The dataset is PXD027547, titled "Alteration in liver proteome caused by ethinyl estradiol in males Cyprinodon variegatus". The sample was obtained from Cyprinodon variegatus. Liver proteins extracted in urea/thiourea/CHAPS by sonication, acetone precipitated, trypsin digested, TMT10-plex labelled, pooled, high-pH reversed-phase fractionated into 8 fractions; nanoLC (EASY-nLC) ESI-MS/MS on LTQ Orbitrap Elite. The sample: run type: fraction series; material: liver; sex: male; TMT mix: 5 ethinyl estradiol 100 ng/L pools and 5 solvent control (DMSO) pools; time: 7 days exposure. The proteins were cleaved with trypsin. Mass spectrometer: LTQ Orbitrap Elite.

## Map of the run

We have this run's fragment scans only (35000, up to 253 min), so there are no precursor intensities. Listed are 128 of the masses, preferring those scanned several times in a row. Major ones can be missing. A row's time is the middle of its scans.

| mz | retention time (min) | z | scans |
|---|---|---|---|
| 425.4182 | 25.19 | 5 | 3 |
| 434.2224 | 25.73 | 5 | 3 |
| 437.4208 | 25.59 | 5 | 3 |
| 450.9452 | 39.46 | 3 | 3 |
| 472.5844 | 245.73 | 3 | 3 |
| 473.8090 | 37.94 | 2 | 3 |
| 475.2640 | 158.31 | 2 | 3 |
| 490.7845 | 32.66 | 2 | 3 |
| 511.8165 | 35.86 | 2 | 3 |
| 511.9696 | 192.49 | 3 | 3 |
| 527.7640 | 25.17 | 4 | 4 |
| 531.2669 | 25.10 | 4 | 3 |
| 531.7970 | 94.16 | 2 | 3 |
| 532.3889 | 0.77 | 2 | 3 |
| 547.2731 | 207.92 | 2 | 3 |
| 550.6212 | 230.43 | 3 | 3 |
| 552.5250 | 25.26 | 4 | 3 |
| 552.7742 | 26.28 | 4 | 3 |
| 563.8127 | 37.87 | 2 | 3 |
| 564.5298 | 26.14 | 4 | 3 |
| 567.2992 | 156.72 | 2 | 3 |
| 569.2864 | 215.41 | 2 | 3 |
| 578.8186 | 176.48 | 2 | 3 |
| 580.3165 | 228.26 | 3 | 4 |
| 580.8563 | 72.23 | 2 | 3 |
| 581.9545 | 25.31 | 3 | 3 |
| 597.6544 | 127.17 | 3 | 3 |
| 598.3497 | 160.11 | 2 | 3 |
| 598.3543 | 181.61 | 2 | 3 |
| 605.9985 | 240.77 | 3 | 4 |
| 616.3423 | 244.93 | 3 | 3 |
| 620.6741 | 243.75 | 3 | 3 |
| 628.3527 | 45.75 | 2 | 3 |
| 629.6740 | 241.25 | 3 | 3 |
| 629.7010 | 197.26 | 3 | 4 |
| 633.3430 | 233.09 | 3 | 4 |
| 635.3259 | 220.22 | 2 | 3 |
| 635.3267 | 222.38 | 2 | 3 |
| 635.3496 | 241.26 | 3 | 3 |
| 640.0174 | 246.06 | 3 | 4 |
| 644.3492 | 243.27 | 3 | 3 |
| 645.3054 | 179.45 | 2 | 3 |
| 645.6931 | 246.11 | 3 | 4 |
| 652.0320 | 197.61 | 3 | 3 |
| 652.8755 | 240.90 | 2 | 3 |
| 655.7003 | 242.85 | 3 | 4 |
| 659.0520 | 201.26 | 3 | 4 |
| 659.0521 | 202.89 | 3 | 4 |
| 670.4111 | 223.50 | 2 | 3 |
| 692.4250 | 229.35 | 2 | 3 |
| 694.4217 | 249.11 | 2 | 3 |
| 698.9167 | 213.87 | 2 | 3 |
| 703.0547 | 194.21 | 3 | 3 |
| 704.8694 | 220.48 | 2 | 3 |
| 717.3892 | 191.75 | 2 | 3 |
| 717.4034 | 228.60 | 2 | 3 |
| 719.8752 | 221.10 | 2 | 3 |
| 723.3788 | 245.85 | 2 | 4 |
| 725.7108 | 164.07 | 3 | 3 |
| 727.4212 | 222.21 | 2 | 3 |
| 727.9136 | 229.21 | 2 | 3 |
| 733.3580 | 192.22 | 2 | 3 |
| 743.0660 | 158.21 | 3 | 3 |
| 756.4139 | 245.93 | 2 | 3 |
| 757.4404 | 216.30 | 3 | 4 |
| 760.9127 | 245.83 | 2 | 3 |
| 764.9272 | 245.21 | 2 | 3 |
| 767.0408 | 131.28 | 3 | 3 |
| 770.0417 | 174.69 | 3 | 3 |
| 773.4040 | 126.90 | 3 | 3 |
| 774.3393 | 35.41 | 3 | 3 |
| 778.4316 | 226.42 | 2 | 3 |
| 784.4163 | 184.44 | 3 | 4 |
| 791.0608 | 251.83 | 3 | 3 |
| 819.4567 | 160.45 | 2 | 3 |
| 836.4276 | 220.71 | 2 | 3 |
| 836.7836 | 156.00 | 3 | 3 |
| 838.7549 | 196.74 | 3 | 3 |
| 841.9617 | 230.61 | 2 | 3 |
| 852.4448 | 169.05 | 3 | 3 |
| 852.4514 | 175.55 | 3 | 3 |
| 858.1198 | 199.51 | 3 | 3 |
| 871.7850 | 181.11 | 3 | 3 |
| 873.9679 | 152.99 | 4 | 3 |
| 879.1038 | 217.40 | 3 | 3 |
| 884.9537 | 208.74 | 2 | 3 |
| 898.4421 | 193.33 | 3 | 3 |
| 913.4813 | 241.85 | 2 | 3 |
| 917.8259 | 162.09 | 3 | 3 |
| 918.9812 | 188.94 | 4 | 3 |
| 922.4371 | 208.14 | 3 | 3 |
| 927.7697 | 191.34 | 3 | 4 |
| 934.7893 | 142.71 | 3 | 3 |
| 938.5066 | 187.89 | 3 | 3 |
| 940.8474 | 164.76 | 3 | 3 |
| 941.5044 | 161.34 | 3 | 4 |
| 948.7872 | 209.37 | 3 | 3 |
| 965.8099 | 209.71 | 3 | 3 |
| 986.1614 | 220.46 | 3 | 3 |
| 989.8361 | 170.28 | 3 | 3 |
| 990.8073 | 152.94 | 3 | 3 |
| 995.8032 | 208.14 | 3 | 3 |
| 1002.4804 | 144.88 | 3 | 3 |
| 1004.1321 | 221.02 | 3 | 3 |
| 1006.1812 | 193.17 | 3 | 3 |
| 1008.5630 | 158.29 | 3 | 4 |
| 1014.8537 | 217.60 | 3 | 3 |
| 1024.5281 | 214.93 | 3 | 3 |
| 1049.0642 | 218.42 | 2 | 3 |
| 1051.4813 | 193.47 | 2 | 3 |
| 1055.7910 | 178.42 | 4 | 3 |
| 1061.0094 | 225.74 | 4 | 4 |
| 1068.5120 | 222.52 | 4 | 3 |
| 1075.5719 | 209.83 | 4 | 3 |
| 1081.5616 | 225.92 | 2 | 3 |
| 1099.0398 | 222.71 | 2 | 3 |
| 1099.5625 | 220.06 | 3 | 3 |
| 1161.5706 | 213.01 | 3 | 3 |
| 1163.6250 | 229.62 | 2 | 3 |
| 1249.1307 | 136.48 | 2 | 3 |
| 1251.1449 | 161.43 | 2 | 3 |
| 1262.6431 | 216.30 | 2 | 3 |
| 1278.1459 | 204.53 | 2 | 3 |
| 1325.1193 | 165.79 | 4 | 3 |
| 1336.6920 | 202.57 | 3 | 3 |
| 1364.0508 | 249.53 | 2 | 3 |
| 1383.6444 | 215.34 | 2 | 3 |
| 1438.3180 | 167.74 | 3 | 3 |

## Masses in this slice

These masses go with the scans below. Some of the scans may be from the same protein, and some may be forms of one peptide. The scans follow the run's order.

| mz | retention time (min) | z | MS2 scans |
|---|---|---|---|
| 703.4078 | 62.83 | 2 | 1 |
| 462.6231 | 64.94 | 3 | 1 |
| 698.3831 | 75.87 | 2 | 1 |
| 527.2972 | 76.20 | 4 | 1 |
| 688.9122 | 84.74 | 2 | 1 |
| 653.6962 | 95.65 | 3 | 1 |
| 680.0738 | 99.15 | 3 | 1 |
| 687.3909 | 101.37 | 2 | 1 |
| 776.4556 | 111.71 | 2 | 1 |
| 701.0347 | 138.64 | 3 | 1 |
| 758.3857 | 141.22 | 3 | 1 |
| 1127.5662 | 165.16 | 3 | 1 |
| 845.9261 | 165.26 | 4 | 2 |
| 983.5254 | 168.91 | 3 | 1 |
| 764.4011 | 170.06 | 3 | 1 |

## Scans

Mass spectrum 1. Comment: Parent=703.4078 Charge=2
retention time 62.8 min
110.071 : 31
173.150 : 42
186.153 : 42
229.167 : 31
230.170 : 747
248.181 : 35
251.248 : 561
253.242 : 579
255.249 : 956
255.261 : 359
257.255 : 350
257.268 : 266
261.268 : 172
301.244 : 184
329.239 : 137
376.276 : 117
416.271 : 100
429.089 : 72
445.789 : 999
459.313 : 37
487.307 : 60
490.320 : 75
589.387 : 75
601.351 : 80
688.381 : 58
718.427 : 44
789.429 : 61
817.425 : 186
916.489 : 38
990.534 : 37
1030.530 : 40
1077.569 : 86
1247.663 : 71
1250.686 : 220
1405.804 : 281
Interpretation: [TMT6plex]-VSANSEVNK[TMT6plex] (firm)
From: Rho GTPase-activating protein 1-like (A0A3Q2CZL5)
Peak labels: intact tag (230.17), a1 (301.24), b1 (329.24), y1 (376.28), b2 (416.27), a3 (459.31), b3 (487.31), y2 (490.32), y3 (589.39), b4 (601.35), b5 (688.38), y4 (718.43), a6 (789.43), b6 (817.43), b7 (916.49), y7 (990.53), b8 (1030.53), y8 (1077.57), precursor (1405.80)

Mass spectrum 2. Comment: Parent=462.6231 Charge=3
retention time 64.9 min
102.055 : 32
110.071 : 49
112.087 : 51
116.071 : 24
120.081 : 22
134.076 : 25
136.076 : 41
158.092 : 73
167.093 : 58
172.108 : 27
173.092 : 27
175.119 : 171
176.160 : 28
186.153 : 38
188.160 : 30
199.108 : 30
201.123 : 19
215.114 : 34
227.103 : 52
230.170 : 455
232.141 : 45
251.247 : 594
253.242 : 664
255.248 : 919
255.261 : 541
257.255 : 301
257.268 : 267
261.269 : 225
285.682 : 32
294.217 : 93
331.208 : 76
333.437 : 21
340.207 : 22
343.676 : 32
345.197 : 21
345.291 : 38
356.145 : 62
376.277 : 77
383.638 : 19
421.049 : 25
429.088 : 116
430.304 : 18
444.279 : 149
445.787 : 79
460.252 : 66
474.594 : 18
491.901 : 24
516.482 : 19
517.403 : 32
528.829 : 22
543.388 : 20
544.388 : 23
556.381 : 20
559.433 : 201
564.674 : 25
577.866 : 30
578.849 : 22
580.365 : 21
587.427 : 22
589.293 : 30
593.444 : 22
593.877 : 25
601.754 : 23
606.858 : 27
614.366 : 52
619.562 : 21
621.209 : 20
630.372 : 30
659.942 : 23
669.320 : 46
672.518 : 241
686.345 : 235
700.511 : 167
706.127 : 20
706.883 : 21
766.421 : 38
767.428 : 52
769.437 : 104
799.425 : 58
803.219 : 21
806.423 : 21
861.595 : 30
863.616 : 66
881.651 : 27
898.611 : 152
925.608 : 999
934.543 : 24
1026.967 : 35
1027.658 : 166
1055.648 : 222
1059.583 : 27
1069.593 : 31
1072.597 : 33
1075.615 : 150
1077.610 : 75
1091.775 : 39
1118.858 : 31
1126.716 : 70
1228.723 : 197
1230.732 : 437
Interpretation: [TMT6plex]-K[TMT6plex]LPEEVGR (firm)
From: Spectrin beta, non-erythrocytic 1 (A0A3Q2FLU7)
Peak labels: immonium E (102.06), immonium R-NH3 (112.09), y1-NH3 (158.09), y1 (175.12), y2-NH3 (215.11), intact tag (230.17), y2 (232.14), b1^2 (294.22), y3 (331.21), y6^2 (343.68), y4 (460.25), a1 (559.43), b6^2 (577.87), b1 (587.43), y5 (589.29), y6-NH3 (669.32), a2 (672.52), y6 (686.35), b2 (700.51), y7 (799.43), a5 (1027.66), b5 (1055.65)

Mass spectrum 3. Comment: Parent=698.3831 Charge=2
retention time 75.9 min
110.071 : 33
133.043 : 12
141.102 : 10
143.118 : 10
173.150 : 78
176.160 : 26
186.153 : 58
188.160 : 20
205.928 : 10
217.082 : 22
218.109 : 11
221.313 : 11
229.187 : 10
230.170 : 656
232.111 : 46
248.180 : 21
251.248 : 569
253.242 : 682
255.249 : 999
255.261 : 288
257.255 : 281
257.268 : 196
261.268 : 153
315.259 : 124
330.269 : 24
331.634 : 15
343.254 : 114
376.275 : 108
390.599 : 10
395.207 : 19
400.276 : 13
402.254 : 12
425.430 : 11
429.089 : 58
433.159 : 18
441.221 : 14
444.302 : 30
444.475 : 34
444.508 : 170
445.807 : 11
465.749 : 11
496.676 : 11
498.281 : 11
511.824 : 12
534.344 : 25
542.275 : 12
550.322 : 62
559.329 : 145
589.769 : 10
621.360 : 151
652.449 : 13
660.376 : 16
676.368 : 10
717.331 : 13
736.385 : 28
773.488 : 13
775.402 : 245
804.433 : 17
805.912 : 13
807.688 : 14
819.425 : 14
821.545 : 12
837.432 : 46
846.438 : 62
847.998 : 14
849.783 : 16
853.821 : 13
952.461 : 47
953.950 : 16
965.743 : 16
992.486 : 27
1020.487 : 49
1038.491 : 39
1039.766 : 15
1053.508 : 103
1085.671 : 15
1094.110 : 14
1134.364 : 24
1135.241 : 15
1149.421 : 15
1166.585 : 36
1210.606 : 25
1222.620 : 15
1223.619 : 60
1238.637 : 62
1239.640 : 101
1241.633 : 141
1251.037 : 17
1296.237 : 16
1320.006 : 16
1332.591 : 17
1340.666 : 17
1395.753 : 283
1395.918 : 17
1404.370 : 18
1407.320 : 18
Interpretation: [TMT6plex]-ITDEATC[Carbamidomethyl]K[TMT6plex] (tentative)
From: Kinesin motor domain-containing protein (A0A3Q2CEV2), if the peptide is right
Peak labels: immonium C(cam) (133.04), intact tag (230.17), a1 (315.26), b1 (343.25), y1 (376.28), b2 (444.30), b3 (559.33), y5-H2O (819.43), y5 (837.43), y6 (952.46), a7 (992.49), b7 (1020.49), y7 (1053.51), precursor (1395.75)

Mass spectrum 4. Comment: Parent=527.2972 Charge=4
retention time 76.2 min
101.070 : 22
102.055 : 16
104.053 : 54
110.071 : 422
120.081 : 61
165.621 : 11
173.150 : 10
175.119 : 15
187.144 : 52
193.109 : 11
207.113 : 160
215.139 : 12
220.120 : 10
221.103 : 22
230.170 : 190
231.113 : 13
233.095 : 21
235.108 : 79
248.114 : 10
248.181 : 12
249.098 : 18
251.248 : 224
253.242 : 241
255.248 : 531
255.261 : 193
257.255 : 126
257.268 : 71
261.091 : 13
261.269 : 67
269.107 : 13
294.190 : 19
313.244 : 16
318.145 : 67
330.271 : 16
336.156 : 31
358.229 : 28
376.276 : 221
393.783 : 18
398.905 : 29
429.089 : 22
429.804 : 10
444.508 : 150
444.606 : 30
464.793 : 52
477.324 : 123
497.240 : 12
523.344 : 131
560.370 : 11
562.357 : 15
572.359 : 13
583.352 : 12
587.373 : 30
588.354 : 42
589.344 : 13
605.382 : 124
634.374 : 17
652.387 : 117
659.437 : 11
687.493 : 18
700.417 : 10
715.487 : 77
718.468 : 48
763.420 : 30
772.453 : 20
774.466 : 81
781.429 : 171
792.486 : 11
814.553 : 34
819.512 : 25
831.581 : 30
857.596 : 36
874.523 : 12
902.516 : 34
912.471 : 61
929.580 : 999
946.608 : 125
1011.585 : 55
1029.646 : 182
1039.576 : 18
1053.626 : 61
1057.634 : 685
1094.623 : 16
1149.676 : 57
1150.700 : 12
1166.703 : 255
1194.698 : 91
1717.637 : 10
Interpretation: [TMT6plex]-QK[TMT6plex]VDQHMEEFK[TMT6plex] (firm)
From: Apolipoprotein A-I-like (A0A3Q2G1M8)
Peak labels: immonium Q (101.07), immonium E (102.06), immonium M (104.05), immonium H (110.07), immonium F (120.08), intact tag (230.17), ME-CO internal (233.10), ME internal (261.09), HM internal (269.11), b1 (358.23), y1 (376.28), b6^3 (398.91), y2 (523.34), K[TMT6plex]VD internal (572.36), b6-NH3^2 (589.34), y3-H2O (634.37), y3 (652.39), a2 (687.49), K[TMT6plex]VDQ internal (700.42), b2 (715.49), y4-H2O (763.42), y4 (781.43), b3 (814.55), y5 (912.47), b4 (929.58), a5 (1029.65), b5 (1057.63), a6 (1166.70), b6 (1194.70)

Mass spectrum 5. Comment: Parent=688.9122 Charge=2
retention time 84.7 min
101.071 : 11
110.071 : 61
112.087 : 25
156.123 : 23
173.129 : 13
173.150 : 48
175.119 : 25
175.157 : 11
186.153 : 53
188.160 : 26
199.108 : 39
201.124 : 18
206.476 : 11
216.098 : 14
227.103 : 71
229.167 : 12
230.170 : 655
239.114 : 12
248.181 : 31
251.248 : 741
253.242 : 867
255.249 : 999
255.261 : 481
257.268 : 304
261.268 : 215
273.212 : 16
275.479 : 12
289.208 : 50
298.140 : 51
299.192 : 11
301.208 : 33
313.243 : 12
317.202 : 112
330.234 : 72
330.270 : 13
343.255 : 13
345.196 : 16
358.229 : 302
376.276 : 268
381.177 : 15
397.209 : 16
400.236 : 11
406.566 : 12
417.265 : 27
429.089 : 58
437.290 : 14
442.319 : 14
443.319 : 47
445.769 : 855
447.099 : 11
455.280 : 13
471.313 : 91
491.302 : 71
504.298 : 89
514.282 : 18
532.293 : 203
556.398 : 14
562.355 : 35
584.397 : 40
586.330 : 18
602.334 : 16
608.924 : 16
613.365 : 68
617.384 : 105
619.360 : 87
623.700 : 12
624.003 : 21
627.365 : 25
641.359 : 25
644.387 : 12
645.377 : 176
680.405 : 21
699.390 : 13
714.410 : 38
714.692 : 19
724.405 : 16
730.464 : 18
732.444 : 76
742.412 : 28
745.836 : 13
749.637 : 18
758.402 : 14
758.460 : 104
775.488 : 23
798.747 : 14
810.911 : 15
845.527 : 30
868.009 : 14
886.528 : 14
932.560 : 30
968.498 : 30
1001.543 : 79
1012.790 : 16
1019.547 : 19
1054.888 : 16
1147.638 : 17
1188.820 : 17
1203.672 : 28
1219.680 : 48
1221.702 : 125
Interpretation: [TMT6plex]-SQSLLQDK[TMT6plex] (firm)
From: Spectrin beta, non-erythrocytic 1 (A0A3Q2FLU7)
Peak labels: immonium Q (101.07), intact tag (230.17), a1 (289.21), b1 (317.20), y1 (376.28), a2 (417.27), y2 (491.30), a3 (504.30), b3-H2O (514.28), b3 (532.29), y3-NH3 (602.33), a4 (617.38), y3 (619.36), b4-H2O (627.37), b4 (645.38), a5 (730.46), y4 (732.44), b5 (758.46), y5 (845.53), y6 (932.56), b7 (1001.54)

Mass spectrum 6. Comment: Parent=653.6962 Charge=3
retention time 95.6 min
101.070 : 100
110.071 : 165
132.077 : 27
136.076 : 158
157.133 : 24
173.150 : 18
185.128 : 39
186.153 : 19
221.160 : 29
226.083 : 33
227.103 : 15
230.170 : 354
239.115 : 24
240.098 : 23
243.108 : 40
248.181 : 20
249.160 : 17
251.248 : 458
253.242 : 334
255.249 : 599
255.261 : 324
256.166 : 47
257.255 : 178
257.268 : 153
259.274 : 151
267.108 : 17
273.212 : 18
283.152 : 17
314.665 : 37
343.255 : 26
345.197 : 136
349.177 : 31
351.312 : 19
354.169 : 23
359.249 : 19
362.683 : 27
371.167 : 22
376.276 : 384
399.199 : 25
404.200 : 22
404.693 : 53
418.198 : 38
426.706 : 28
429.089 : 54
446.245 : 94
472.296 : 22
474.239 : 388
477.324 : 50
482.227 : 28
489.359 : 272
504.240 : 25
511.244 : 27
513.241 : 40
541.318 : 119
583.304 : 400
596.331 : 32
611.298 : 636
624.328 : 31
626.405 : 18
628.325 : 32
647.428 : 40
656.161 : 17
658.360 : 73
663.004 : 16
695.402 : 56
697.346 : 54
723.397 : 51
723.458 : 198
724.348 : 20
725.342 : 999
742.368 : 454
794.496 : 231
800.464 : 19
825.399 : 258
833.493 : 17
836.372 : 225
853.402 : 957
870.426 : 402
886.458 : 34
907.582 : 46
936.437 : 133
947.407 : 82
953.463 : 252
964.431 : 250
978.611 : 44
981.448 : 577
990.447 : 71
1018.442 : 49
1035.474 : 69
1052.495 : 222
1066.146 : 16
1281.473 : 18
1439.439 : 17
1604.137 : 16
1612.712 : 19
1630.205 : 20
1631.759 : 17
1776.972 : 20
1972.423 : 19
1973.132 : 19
Interpretation: [TMT6plex]-DEHNQQAIAAYLK[TMT6plex] (firm)
From: Eukaryotic translation initiation factor 3 subunit A (EIF3A, A0A3Q2CF84)
Peak labels: immonium Q (101.07), immonium H (110.07), immonium Y (136.08), AI-CO internal (157.13), AI internal (185.13), intact tag (230.17), EH-CO internal (239.12), NQ internal (243.11), AIA internal (256.17), EH internal (267.11), b1 (345.20), b4-H2O^2 (354.17), y1-NH3 (359.25), NQQ internal (371.17), y1 (376.28), b5-H2O^2 (418.20), a2 (446.25), b2 (474.24), b6-H2O^2 (482.23), y2 (489.36), b3 (611.30), a4 (697.35), y4 (723.46), b4 (725.34), y5 (794.50), b5-NH3 (836.37), b5 (853.40), y6 (907.58), b6-NH3 (964.43), y7 (978.61), b7-NH3 (1035.47), b7 (1052.50)

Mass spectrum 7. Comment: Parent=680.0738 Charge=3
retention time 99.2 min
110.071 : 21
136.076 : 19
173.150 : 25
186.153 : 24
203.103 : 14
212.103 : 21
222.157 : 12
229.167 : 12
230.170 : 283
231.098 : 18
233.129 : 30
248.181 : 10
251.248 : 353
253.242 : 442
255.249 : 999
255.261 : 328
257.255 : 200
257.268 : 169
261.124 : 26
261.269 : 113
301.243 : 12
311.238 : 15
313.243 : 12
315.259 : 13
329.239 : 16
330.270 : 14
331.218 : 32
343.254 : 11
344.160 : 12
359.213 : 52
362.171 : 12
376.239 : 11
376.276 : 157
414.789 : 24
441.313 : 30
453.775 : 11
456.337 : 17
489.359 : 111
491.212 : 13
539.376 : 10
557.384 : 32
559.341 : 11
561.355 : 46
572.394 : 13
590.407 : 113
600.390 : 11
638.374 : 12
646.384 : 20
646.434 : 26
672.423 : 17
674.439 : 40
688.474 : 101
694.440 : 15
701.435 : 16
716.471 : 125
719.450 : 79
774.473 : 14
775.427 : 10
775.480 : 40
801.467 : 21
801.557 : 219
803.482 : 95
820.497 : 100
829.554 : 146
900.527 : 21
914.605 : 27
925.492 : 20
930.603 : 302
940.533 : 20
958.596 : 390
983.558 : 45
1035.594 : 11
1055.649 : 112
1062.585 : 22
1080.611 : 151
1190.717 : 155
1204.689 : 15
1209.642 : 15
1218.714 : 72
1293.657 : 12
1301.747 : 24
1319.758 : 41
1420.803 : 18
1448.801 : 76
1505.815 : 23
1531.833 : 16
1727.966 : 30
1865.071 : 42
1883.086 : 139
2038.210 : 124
Interpretation: [TMT6plex]-EK[TMT6plex]LEPYTETLK[TMT6plex] (firm)
From: Apolipoprotein A-I-like (A0A3Q2G1M8)
Peak labels: immonium Y (136.08), intact tag (230.17), a1 (331.22), PYT-H2O internal (344.16), b1 (359.21), PYT internal (362.17), y1 (376.28), y2 (489.36), EPYT internal (491.21), y3-H2O (572.39), y3 (590.41), K[TMT6plex]LE internal (600.39), a2 (688.47), y4-H2O (701.44), b2 (716.47), y4 (719.45), b9^2 (775.43), a3 (801.56), y5 (820.50), b3 (829.55), a4 (930.60), b4 (958.60), y6 (983.56), b5 (1055.65), y7 (1080.61), a6 (1190.72), b6 (1218.71), b7-H2O (1301.75), b7 (1319.76), a8 (1420.80), b8 (1448.80), b9-H2O (1531.83), precursor (2038.21)

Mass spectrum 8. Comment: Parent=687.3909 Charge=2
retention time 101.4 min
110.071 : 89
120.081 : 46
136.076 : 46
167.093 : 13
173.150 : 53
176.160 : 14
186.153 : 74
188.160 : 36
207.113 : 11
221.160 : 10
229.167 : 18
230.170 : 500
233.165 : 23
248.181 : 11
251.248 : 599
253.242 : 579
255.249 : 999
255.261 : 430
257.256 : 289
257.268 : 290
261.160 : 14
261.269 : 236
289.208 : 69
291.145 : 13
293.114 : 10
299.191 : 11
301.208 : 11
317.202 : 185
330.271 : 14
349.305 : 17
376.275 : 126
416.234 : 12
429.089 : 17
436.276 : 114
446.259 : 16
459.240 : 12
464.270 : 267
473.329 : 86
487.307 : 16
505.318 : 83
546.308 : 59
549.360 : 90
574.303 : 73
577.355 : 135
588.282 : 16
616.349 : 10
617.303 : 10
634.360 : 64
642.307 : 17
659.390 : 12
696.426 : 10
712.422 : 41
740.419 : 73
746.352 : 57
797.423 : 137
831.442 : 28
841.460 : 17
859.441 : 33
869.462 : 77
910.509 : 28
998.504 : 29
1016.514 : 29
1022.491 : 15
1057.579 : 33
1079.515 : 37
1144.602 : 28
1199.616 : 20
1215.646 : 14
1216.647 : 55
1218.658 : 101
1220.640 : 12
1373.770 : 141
Interpretation: [TMT6plex]-SFIYEEK[TMT6plex] (firm)
From: Eukaryotic translation initiation factor 3 subunit A (EIF3A, A0A3Q2CF84)
Peak labels: immonium F (120.08), immonium Y (136.08), intact tag (230.17), a1 (289.21), b1 (317.20), y1 (376.28), a2 (436.28), b2-H2O (446.26), b2 (464.27), y2-H2O (487.31), y2 (505.32), a3 (549.36), b3 (577.36), y3-H2O (616.35), y3 (634.36), a4 (712.42), b4 (740.42), y4 (797.42), a5 (841.46), b5 (869.46), y5 (910.51), b6 (998.50), y6 (1057.58), precursor (1373.77)

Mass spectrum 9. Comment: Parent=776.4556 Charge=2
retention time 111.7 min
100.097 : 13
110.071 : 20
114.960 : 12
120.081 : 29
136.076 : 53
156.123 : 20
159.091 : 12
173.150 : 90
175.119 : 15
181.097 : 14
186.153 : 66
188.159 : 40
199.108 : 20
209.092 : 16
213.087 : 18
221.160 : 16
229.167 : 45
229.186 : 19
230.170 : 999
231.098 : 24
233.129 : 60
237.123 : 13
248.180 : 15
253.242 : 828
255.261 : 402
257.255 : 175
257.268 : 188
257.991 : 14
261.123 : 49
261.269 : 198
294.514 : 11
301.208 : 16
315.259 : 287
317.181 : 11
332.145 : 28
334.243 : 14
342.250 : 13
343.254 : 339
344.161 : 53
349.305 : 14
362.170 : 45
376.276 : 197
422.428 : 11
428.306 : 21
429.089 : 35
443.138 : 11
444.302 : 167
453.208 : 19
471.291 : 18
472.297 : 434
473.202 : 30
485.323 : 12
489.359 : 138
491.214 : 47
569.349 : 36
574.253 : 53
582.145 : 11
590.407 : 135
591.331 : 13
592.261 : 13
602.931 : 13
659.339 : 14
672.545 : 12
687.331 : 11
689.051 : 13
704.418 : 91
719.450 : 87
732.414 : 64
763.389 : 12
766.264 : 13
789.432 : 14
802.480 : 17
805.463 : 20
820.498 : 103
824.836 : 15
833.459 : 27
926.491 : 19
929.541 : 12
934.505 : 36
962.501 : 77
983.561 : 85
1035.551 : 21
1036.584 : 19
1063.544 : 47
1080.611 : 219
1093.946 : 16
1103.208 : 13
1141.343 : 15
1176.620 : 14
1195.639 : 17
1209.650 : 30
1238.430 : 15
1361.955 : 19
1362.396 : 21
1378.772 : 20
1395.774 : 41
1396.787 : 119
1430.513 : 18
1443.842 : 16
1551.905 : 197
Relative to scan 7, this peptide measures about 486.30 Da lighter. Recurring here: scan 7's y1, y2, y3, y4, y5, y6 and y7. Moved by the same mass: that scan's b3 to 343.25 (b1 here), b4 to 472.30 (b2 here), b5 to 569.35 (b3 here), b6 to 732.41 (b4 here), b7 to 833.46 (b5 here).
Interpretation: [TMT6plex]-LEPYTETLK[TMT6plex] (firm)
From: Apolipoprotein A-I-like (A0A3Q2G1M8)
Peak labels: immonium Y (136.08), intact tag (230.17), a1 (315.26), TET internal (332.15), b1 (343.25), PYT-H2O internal (344.16), PYT internal (362.17), y1 (376.28), a2 (444.30), b2 (472.30), y2 (489.36), EPYT internal (491.21), b3 (569.35), y3 (590.41), PYTET internal (592.26), a4 (704.42), y4 (719.45), b4 (732.41), y5-H2O (802.48), a5 (805.46), y5 (820.50), b5 (833.46), a6 (934.51), b6 (962.50), y6 (983.56), a7 (1035.55), b7 (1063.54), y7 (1080.61), y8 (1209.65), precursor (1551.91)

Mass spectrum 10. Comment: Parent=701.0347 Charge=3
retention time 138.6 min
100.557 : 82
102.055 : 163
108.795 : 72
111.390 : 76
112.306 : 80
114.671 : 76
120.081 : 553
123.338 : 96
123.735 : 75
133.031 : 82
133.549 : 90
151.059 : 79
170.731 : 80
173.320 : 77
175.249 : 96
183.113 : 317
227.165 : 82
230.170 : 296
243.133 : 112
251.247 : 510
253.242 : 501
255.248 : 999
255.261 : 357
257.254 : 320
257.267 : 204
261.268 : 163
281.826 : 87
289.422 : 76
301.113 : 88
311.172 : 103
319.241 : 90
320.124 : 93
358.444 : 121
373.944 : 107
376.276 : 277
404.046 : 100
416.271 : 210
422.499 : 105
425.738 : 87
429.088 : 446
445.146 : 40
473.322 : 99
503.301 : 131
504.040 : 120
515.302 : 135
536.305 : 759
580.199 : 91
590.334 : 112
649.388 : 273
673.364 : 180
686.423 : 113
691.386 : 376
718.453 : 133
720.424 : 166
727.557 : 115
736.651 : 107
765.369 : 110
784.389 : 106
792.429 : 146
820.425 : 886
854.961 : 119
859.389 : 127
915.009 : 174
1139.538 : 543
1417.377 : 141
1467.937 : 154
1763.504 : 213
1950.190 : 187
Interpretation: [TMT6plex]-SVSSTEFGDLEALC[Carbamidomethyl]K[TMT6plex] (firm)
From: threonine--tRNA ligase (A0A3Q2DYR6)
Peak labels: immonium E (102.06), immonium F (120.08), intact tag (230.17), FGD internal (320.12), y1 (376.28), b2 (416.27), b3 (503.30), y2 (536.31), b4 (590.33), y3 (649.39), b5-H2O (673.36), b5 (691.39), y4 (720.42), a6 (792.43), b6 (820.43), b9 (1139.54)

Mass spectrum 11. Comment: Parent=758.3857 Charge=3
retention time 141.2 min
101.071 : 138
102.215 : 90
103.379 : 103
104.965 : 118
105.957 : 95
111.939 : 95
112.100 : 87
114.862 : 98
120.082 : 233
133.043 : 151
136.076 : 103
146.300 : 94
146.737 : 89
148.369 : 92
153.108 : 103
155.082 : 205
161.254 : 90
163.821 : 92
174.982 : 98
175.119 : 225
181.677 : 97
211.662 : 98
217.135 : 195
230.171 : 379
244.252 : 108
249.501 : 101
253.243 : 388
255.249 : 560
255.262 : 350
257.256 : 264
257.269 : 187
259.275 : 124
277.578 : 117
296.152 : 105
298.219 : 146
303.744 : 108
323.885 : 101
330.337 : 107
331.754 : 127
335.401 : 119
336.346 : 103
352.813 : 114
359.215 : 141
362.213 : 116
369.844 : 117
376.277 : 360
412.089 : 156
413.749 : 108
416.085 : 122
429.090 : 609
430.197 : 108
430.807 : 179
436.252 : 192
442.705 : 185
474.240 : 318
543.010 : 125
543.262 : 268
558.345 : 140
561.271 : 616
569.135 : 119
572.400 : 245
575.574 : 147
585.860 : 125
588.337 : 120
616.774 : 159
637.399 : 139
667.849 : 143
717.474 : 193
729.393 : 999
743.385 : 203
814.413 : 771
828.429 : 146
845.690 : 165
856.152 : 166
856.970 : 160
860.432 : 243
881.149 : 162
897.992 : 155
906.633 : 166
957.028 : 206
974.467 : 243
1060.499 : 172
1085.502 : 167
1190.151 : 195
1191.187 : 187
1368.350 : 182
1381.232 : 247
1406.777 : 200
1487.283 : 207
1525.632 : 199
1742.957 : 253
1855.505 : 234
Interpretation: [TMT6plex]-EDSPVGPFLQNMPSEQIR (good)
From: Eukaryotic translation initiation factor 3 subunit A (EIF3A, A0A3Q2CF84)
Peak labels: immonium Q (101.07), immonium F (120.08), y1 (175.12), intact tag (230.17), b1 (359.22), b2 (474.24), b3-H2O (543.26), b3 (561.27), y6 (729.39), b6 (814.41), y7 (860.43), y8 (974.47), y9-NH3 (1085.50)

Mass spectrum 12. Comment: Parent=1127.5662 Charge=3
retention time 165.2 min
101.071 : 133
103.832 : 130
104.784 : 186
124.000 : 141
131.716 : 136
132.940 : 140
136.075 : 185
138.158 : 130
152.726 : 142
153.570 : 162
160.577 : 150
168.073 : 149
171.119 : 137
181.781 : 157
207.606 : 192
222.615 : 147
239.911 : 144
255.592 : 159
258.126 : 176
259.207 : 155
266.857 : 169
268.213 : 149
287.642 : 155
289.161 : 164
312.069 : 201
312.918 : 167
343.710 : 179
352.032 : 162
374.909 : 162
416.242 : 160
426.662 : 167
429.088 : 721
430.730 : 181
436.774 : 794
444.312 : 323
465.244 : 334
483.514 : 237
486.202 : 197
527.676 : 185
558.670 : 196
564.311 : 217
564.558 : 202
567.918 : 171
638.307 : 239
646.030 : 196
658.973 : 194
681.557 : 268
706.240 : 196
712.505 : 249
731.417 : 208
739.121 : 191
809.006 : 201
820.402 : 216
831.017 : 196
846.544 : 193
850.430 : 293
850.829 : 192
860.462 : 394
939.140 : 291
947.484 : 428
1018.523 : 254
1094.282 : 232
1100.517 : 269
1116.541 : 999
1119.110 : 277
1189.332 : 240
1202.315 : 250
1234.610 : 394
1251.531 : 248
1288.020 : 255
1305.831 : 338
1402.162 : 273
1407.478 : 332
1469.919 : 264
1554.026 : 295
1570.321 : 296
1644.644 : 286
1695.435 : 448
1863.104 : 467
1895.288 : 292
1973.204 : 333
Interpretation: [TMT6plex]-LTESAESASQYAVSLQEQLPTGAQEMINR (tentative)
From: Apolipoprotein A-I-like (A0A3Q2G1M8), if the peptide is right
Peak labels: immonium Q (101.07), immonium Y (136.08), y2 (289.16), b5 (731.42), b6 (860.46), b7 (947.48), b8 (1018.52), y10 (1116.54)

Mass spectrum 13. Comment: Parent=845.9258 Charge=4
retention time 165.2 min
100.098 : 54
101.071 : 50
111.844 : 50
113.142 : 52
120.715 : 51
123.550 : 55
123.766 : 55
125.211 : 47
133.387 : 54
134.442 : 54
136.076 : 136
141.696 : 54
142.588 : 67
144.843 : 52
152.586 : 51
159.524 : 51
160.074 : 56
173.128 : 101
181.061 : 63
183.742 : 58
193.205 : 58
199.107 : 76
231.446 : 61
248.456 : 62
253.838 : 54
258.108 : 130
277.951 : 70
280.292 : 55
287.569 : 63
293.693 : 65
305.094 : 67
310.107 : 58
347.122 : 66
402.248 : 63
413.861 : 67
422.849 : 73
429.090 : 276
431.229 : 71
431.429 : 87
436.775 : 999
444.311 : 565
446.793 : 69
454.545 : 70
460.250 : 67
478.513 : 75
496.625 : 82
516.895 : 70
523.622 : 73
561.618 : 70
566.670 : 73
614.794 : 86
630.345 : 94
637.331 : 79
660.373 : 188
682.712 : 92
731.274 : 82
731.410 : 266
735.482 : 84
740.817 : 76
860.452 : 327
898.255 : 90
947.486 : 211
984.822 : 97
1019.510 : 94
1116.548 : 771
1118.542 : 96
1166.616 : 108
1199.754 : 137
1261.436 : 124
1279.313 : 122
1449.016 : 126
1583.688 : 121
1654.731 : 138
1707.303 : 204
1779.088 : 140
Interpretation: [TMT6plex]-LTESAESASQYAVSLQEQLPTGAQEMINR (good)
From: Apolipoprotein A-I-like (A0A3Q2G1M8)
Peak labels: immonium Q (101.07), immonium Y (136.08), y3 (402.25), b4 (660.37), b5 (731.41), b6 (860.45), b7 (947.49), y9 (1019.51), y10 (1116.55)

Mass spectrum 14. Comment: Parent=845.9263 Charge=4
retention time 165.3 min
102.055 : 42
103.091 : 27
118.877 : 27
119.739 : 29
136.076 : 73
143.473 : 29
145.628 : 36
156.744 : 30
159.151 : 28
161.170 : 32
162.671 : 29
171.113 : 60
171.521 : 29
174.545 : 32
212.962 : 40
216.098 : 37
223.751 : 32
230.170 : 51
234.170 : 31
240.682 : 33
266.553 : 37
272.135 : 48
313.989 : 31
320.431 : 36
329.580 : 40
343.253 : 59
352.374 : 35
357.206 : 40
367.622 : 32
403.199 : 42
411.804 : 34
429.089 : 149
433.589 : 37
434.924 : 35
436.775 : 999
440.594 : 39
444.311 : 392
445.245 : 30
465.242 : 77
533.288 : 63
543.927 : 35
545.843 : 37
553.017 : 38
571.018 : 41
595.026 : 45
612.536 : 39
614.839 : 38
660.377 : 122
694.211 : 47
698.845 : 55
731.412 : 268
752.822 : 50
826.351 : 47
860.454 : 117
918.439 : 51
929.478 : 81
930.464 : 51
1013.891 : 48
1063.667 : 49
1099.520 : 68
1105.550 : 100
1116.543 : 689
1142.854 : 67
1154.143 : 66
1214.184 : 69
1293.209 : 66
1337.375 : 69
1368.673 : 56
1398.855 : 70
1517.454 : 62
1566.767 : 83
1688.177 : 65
Same precursor as scan 13 and at about the same time. Recurring here: that scan's b4, b5, b6 and y10.
Interpretation: [TMT6plex]-LTESAESASQYAVSLQEQLPTGAQEMINR (good)
From: Apolipoprotein A-I-like (A0A3Q2G1M8)
Peak labels: immonium E (102.06), immonium Y (136.08), intact tag (230.17), y2-NH3 (272.14), b1 (343.25), b2 (444.31), y4 (533.29), b4 (660.38), b5 (731.41), b6 (860.45), y8 (918.44), b7-H2O (929.48), y10-NH3 (1099.52), b9 (1105.55), y10 (1116.54), b13 (1566.77)

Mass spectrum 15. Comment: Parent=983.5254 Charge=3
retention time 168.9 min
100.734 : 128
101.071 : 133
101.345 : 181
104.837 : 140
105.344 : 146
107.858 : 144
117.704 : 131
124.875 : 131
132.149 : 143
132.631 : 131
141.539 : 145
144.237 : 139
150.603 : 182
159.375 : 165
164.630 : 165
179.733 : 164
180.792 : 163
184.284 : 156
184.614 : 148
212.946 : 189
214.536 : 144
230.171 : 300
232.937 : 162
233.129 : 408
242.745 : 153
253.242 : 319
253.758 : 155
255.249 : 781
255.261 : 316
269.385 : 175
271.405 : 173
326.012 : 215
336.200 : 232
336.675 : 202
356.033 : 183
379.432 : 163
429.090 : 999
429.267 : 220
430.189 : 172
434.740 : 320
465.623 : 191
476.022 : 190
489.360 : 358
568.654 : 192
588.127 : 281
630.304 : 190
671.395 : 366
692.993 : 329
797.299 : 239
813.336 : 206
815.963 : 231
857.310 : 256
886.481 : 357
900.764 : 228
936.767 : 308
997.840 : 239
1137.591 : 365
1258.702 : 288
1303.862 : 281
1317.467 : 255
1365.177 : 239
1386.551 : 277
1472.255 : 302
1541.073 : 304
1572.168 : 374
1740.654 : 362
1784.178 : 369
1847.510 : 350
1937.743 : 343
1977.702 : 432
Interpretation: [TMT6plex]-AQLEQSVQDLQTQLGPYTDDLK[TMT6plex] (tentative)
From: Apolipoprotein A-I-like (A0A3Q2G1M8), if the peptide is right
Peak labels: immonium Q (101.07), intact tag (230.17), b2 (429.27), y2 (489.36), b4 (671.40), b6 (886.48), y8 (1137.59)

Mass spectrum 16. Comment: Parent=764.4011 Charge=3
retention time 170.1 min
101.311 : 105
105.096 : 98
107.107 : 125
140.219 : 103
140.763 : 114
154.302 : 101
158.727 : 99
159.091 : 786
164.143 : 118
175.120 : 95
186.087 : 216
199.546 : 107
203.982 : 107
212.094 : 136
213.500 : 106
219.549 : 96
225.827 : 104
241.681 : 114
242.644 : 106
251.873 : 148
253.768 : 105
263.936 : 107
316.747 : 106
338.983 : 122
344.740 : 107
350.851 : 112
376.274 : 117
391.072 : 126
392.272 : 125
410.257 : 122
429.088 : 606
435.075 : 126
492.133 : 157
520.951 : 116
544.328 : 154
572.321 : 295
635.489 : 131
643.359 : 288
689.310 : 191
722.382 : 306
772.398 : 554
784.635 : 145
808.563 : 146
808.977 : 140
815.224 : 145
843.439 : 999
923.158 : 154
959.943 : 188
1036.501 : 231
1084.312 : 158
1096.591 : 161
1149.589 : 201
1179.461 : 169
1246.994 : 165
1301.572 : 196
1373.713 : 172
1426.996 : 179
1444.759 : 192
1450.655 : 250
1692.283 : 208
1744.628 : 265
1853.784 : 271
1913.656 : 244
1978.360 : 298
Interpretation: [TMT6plex]-DAGVAEAWLLGQEPYLSSR (good)
From: Spectrin beta, non-erythrocytic 1 (A0A3Q2FLU7)
Peak labels: immonium W (159.09), y1 (175.12), a4 (544.33), b4 (572.32), b5 (643.36), y6 (722.38), b6 (772.40), b7 (843.44), y9 (1036.50), y10 (1149.59)

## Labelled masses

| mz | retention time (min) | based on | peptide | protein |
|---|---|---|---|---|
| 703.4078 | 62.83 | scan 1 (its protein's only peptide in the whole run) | [TMT6plex]-VSANSEVNK[TMT6plex] | Rho GTPase-activating protein 1-like (A0A3Q2CZL5) (rests on one peptide) |
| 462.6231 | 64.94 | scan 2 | [TMT6plex]-K[TMT6plex]LPEEVGR | Spectrin beta, non-erythrocytic 1 (A0A3Q2FLU7) |
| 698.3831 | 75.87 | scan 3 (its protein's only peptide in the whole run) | [TMT6plex]-ITDEATC[Carbamidomethyl]K[TMT6plex] (only a guess) | Kinesin motor domain-containing protein (A0A3Q2CEV2), if the peptide is right (rests on one peptide) |
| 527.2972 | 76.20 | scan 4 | [TMT6plex]-QK[TMT6plex]VDQHMEEFK[TMT6plex] | Apolipoprotein A-I-like (A0A3Q2G1M8) |
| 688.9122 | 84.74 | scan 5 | [TMT6plex]-SQSLLQDK[TMT6plex] | Spectrin beta, non-erythrocytic 1 (A0A3Q2FLU7) |
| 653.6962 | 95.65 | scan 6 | [TMT6plex]-DEHNQQAIAAYLK[TMT6plex] | EIF3A |
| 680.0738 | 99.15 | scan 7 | [TMT6plex]-EK[TMT6plex]LEPYTETLK[TMT6plex] | Apolipoprotein A-I-like (A0A3Q2G1M8) |
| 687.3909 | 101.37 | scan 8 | [TMT6plex]-SFIYEEK[TMT6plex] | EIF3A |
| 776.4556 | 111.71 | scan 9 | [TMT6plex]-LEPYTETLK[TMT6plex] | Apolipoprotein A-I-like (A0A3Q2G1M8) |
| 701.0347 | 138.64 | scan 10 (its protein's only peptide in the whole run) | [TMT6plex]-SVSSTEFGDLEALC[Carbamidomethyl]K[TMT6plex] | threonine--tRNA ligase (A0A3Q2DYR6) (rests on one peptide) |
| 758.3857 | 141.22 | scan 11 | [TMT6plex]-EDSPVGPFLQNMPSEQIR | EIF3A |
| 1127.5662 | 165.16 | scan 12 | [TMT6plex]-LTESAESASQYAVSLQEQLPTGAQEMINR (uncertain) | Apolipoprotein A-I-like (A0A3Q2G1M8), if the peptide is right |
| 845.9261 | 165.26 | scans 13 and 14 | [TMT6plex]-LTESAESASQYAVSLQEQLPTGAQEMINR | Apolipoprotein A-I-like (A0A3Q2G1M8) |
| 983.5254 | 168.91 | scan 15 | [TMT6plex]-AQLEQSVQDLQTQLGPYTDDLK[TMT6plex] (uncertain) | Apolipoprotein A-I-like (A0A3Q2G1M8), if the peptide is right |
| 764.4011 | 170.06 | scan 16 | [TMT6plex]-DAGVAEAWLLGQEPYLSSR | Spectrin beta, non-erythrocytic 1 (A0A3Q2FLU7) |

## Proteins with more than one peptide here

- Scans 2, 5 and 16: 3 peptides of Spectrin beta, non-erythrocytic 1 (A0A3Q2FLU7). These scans cover residues 1426-1433, 1704-1711 and 1900-1918 of its 1991 residues.
- Scans 4, 7, 9, 13 and 14: 4 peptides of Apolipoprotein A-I-like (A0A3Q2G1M8). These scans cover residues 67-95, 116-126 and 187-197 of its 255 residues. Scans 12 and 15 may belong here too.
- Scans 6, 8 and 11: 3 peptides of Eukaryotic translation initiation factor 3 subunit A (EIF3A, A0A3Q2CF84). These scans cover residues 503-520, 543-555 and 765-771 of its 1201 residues.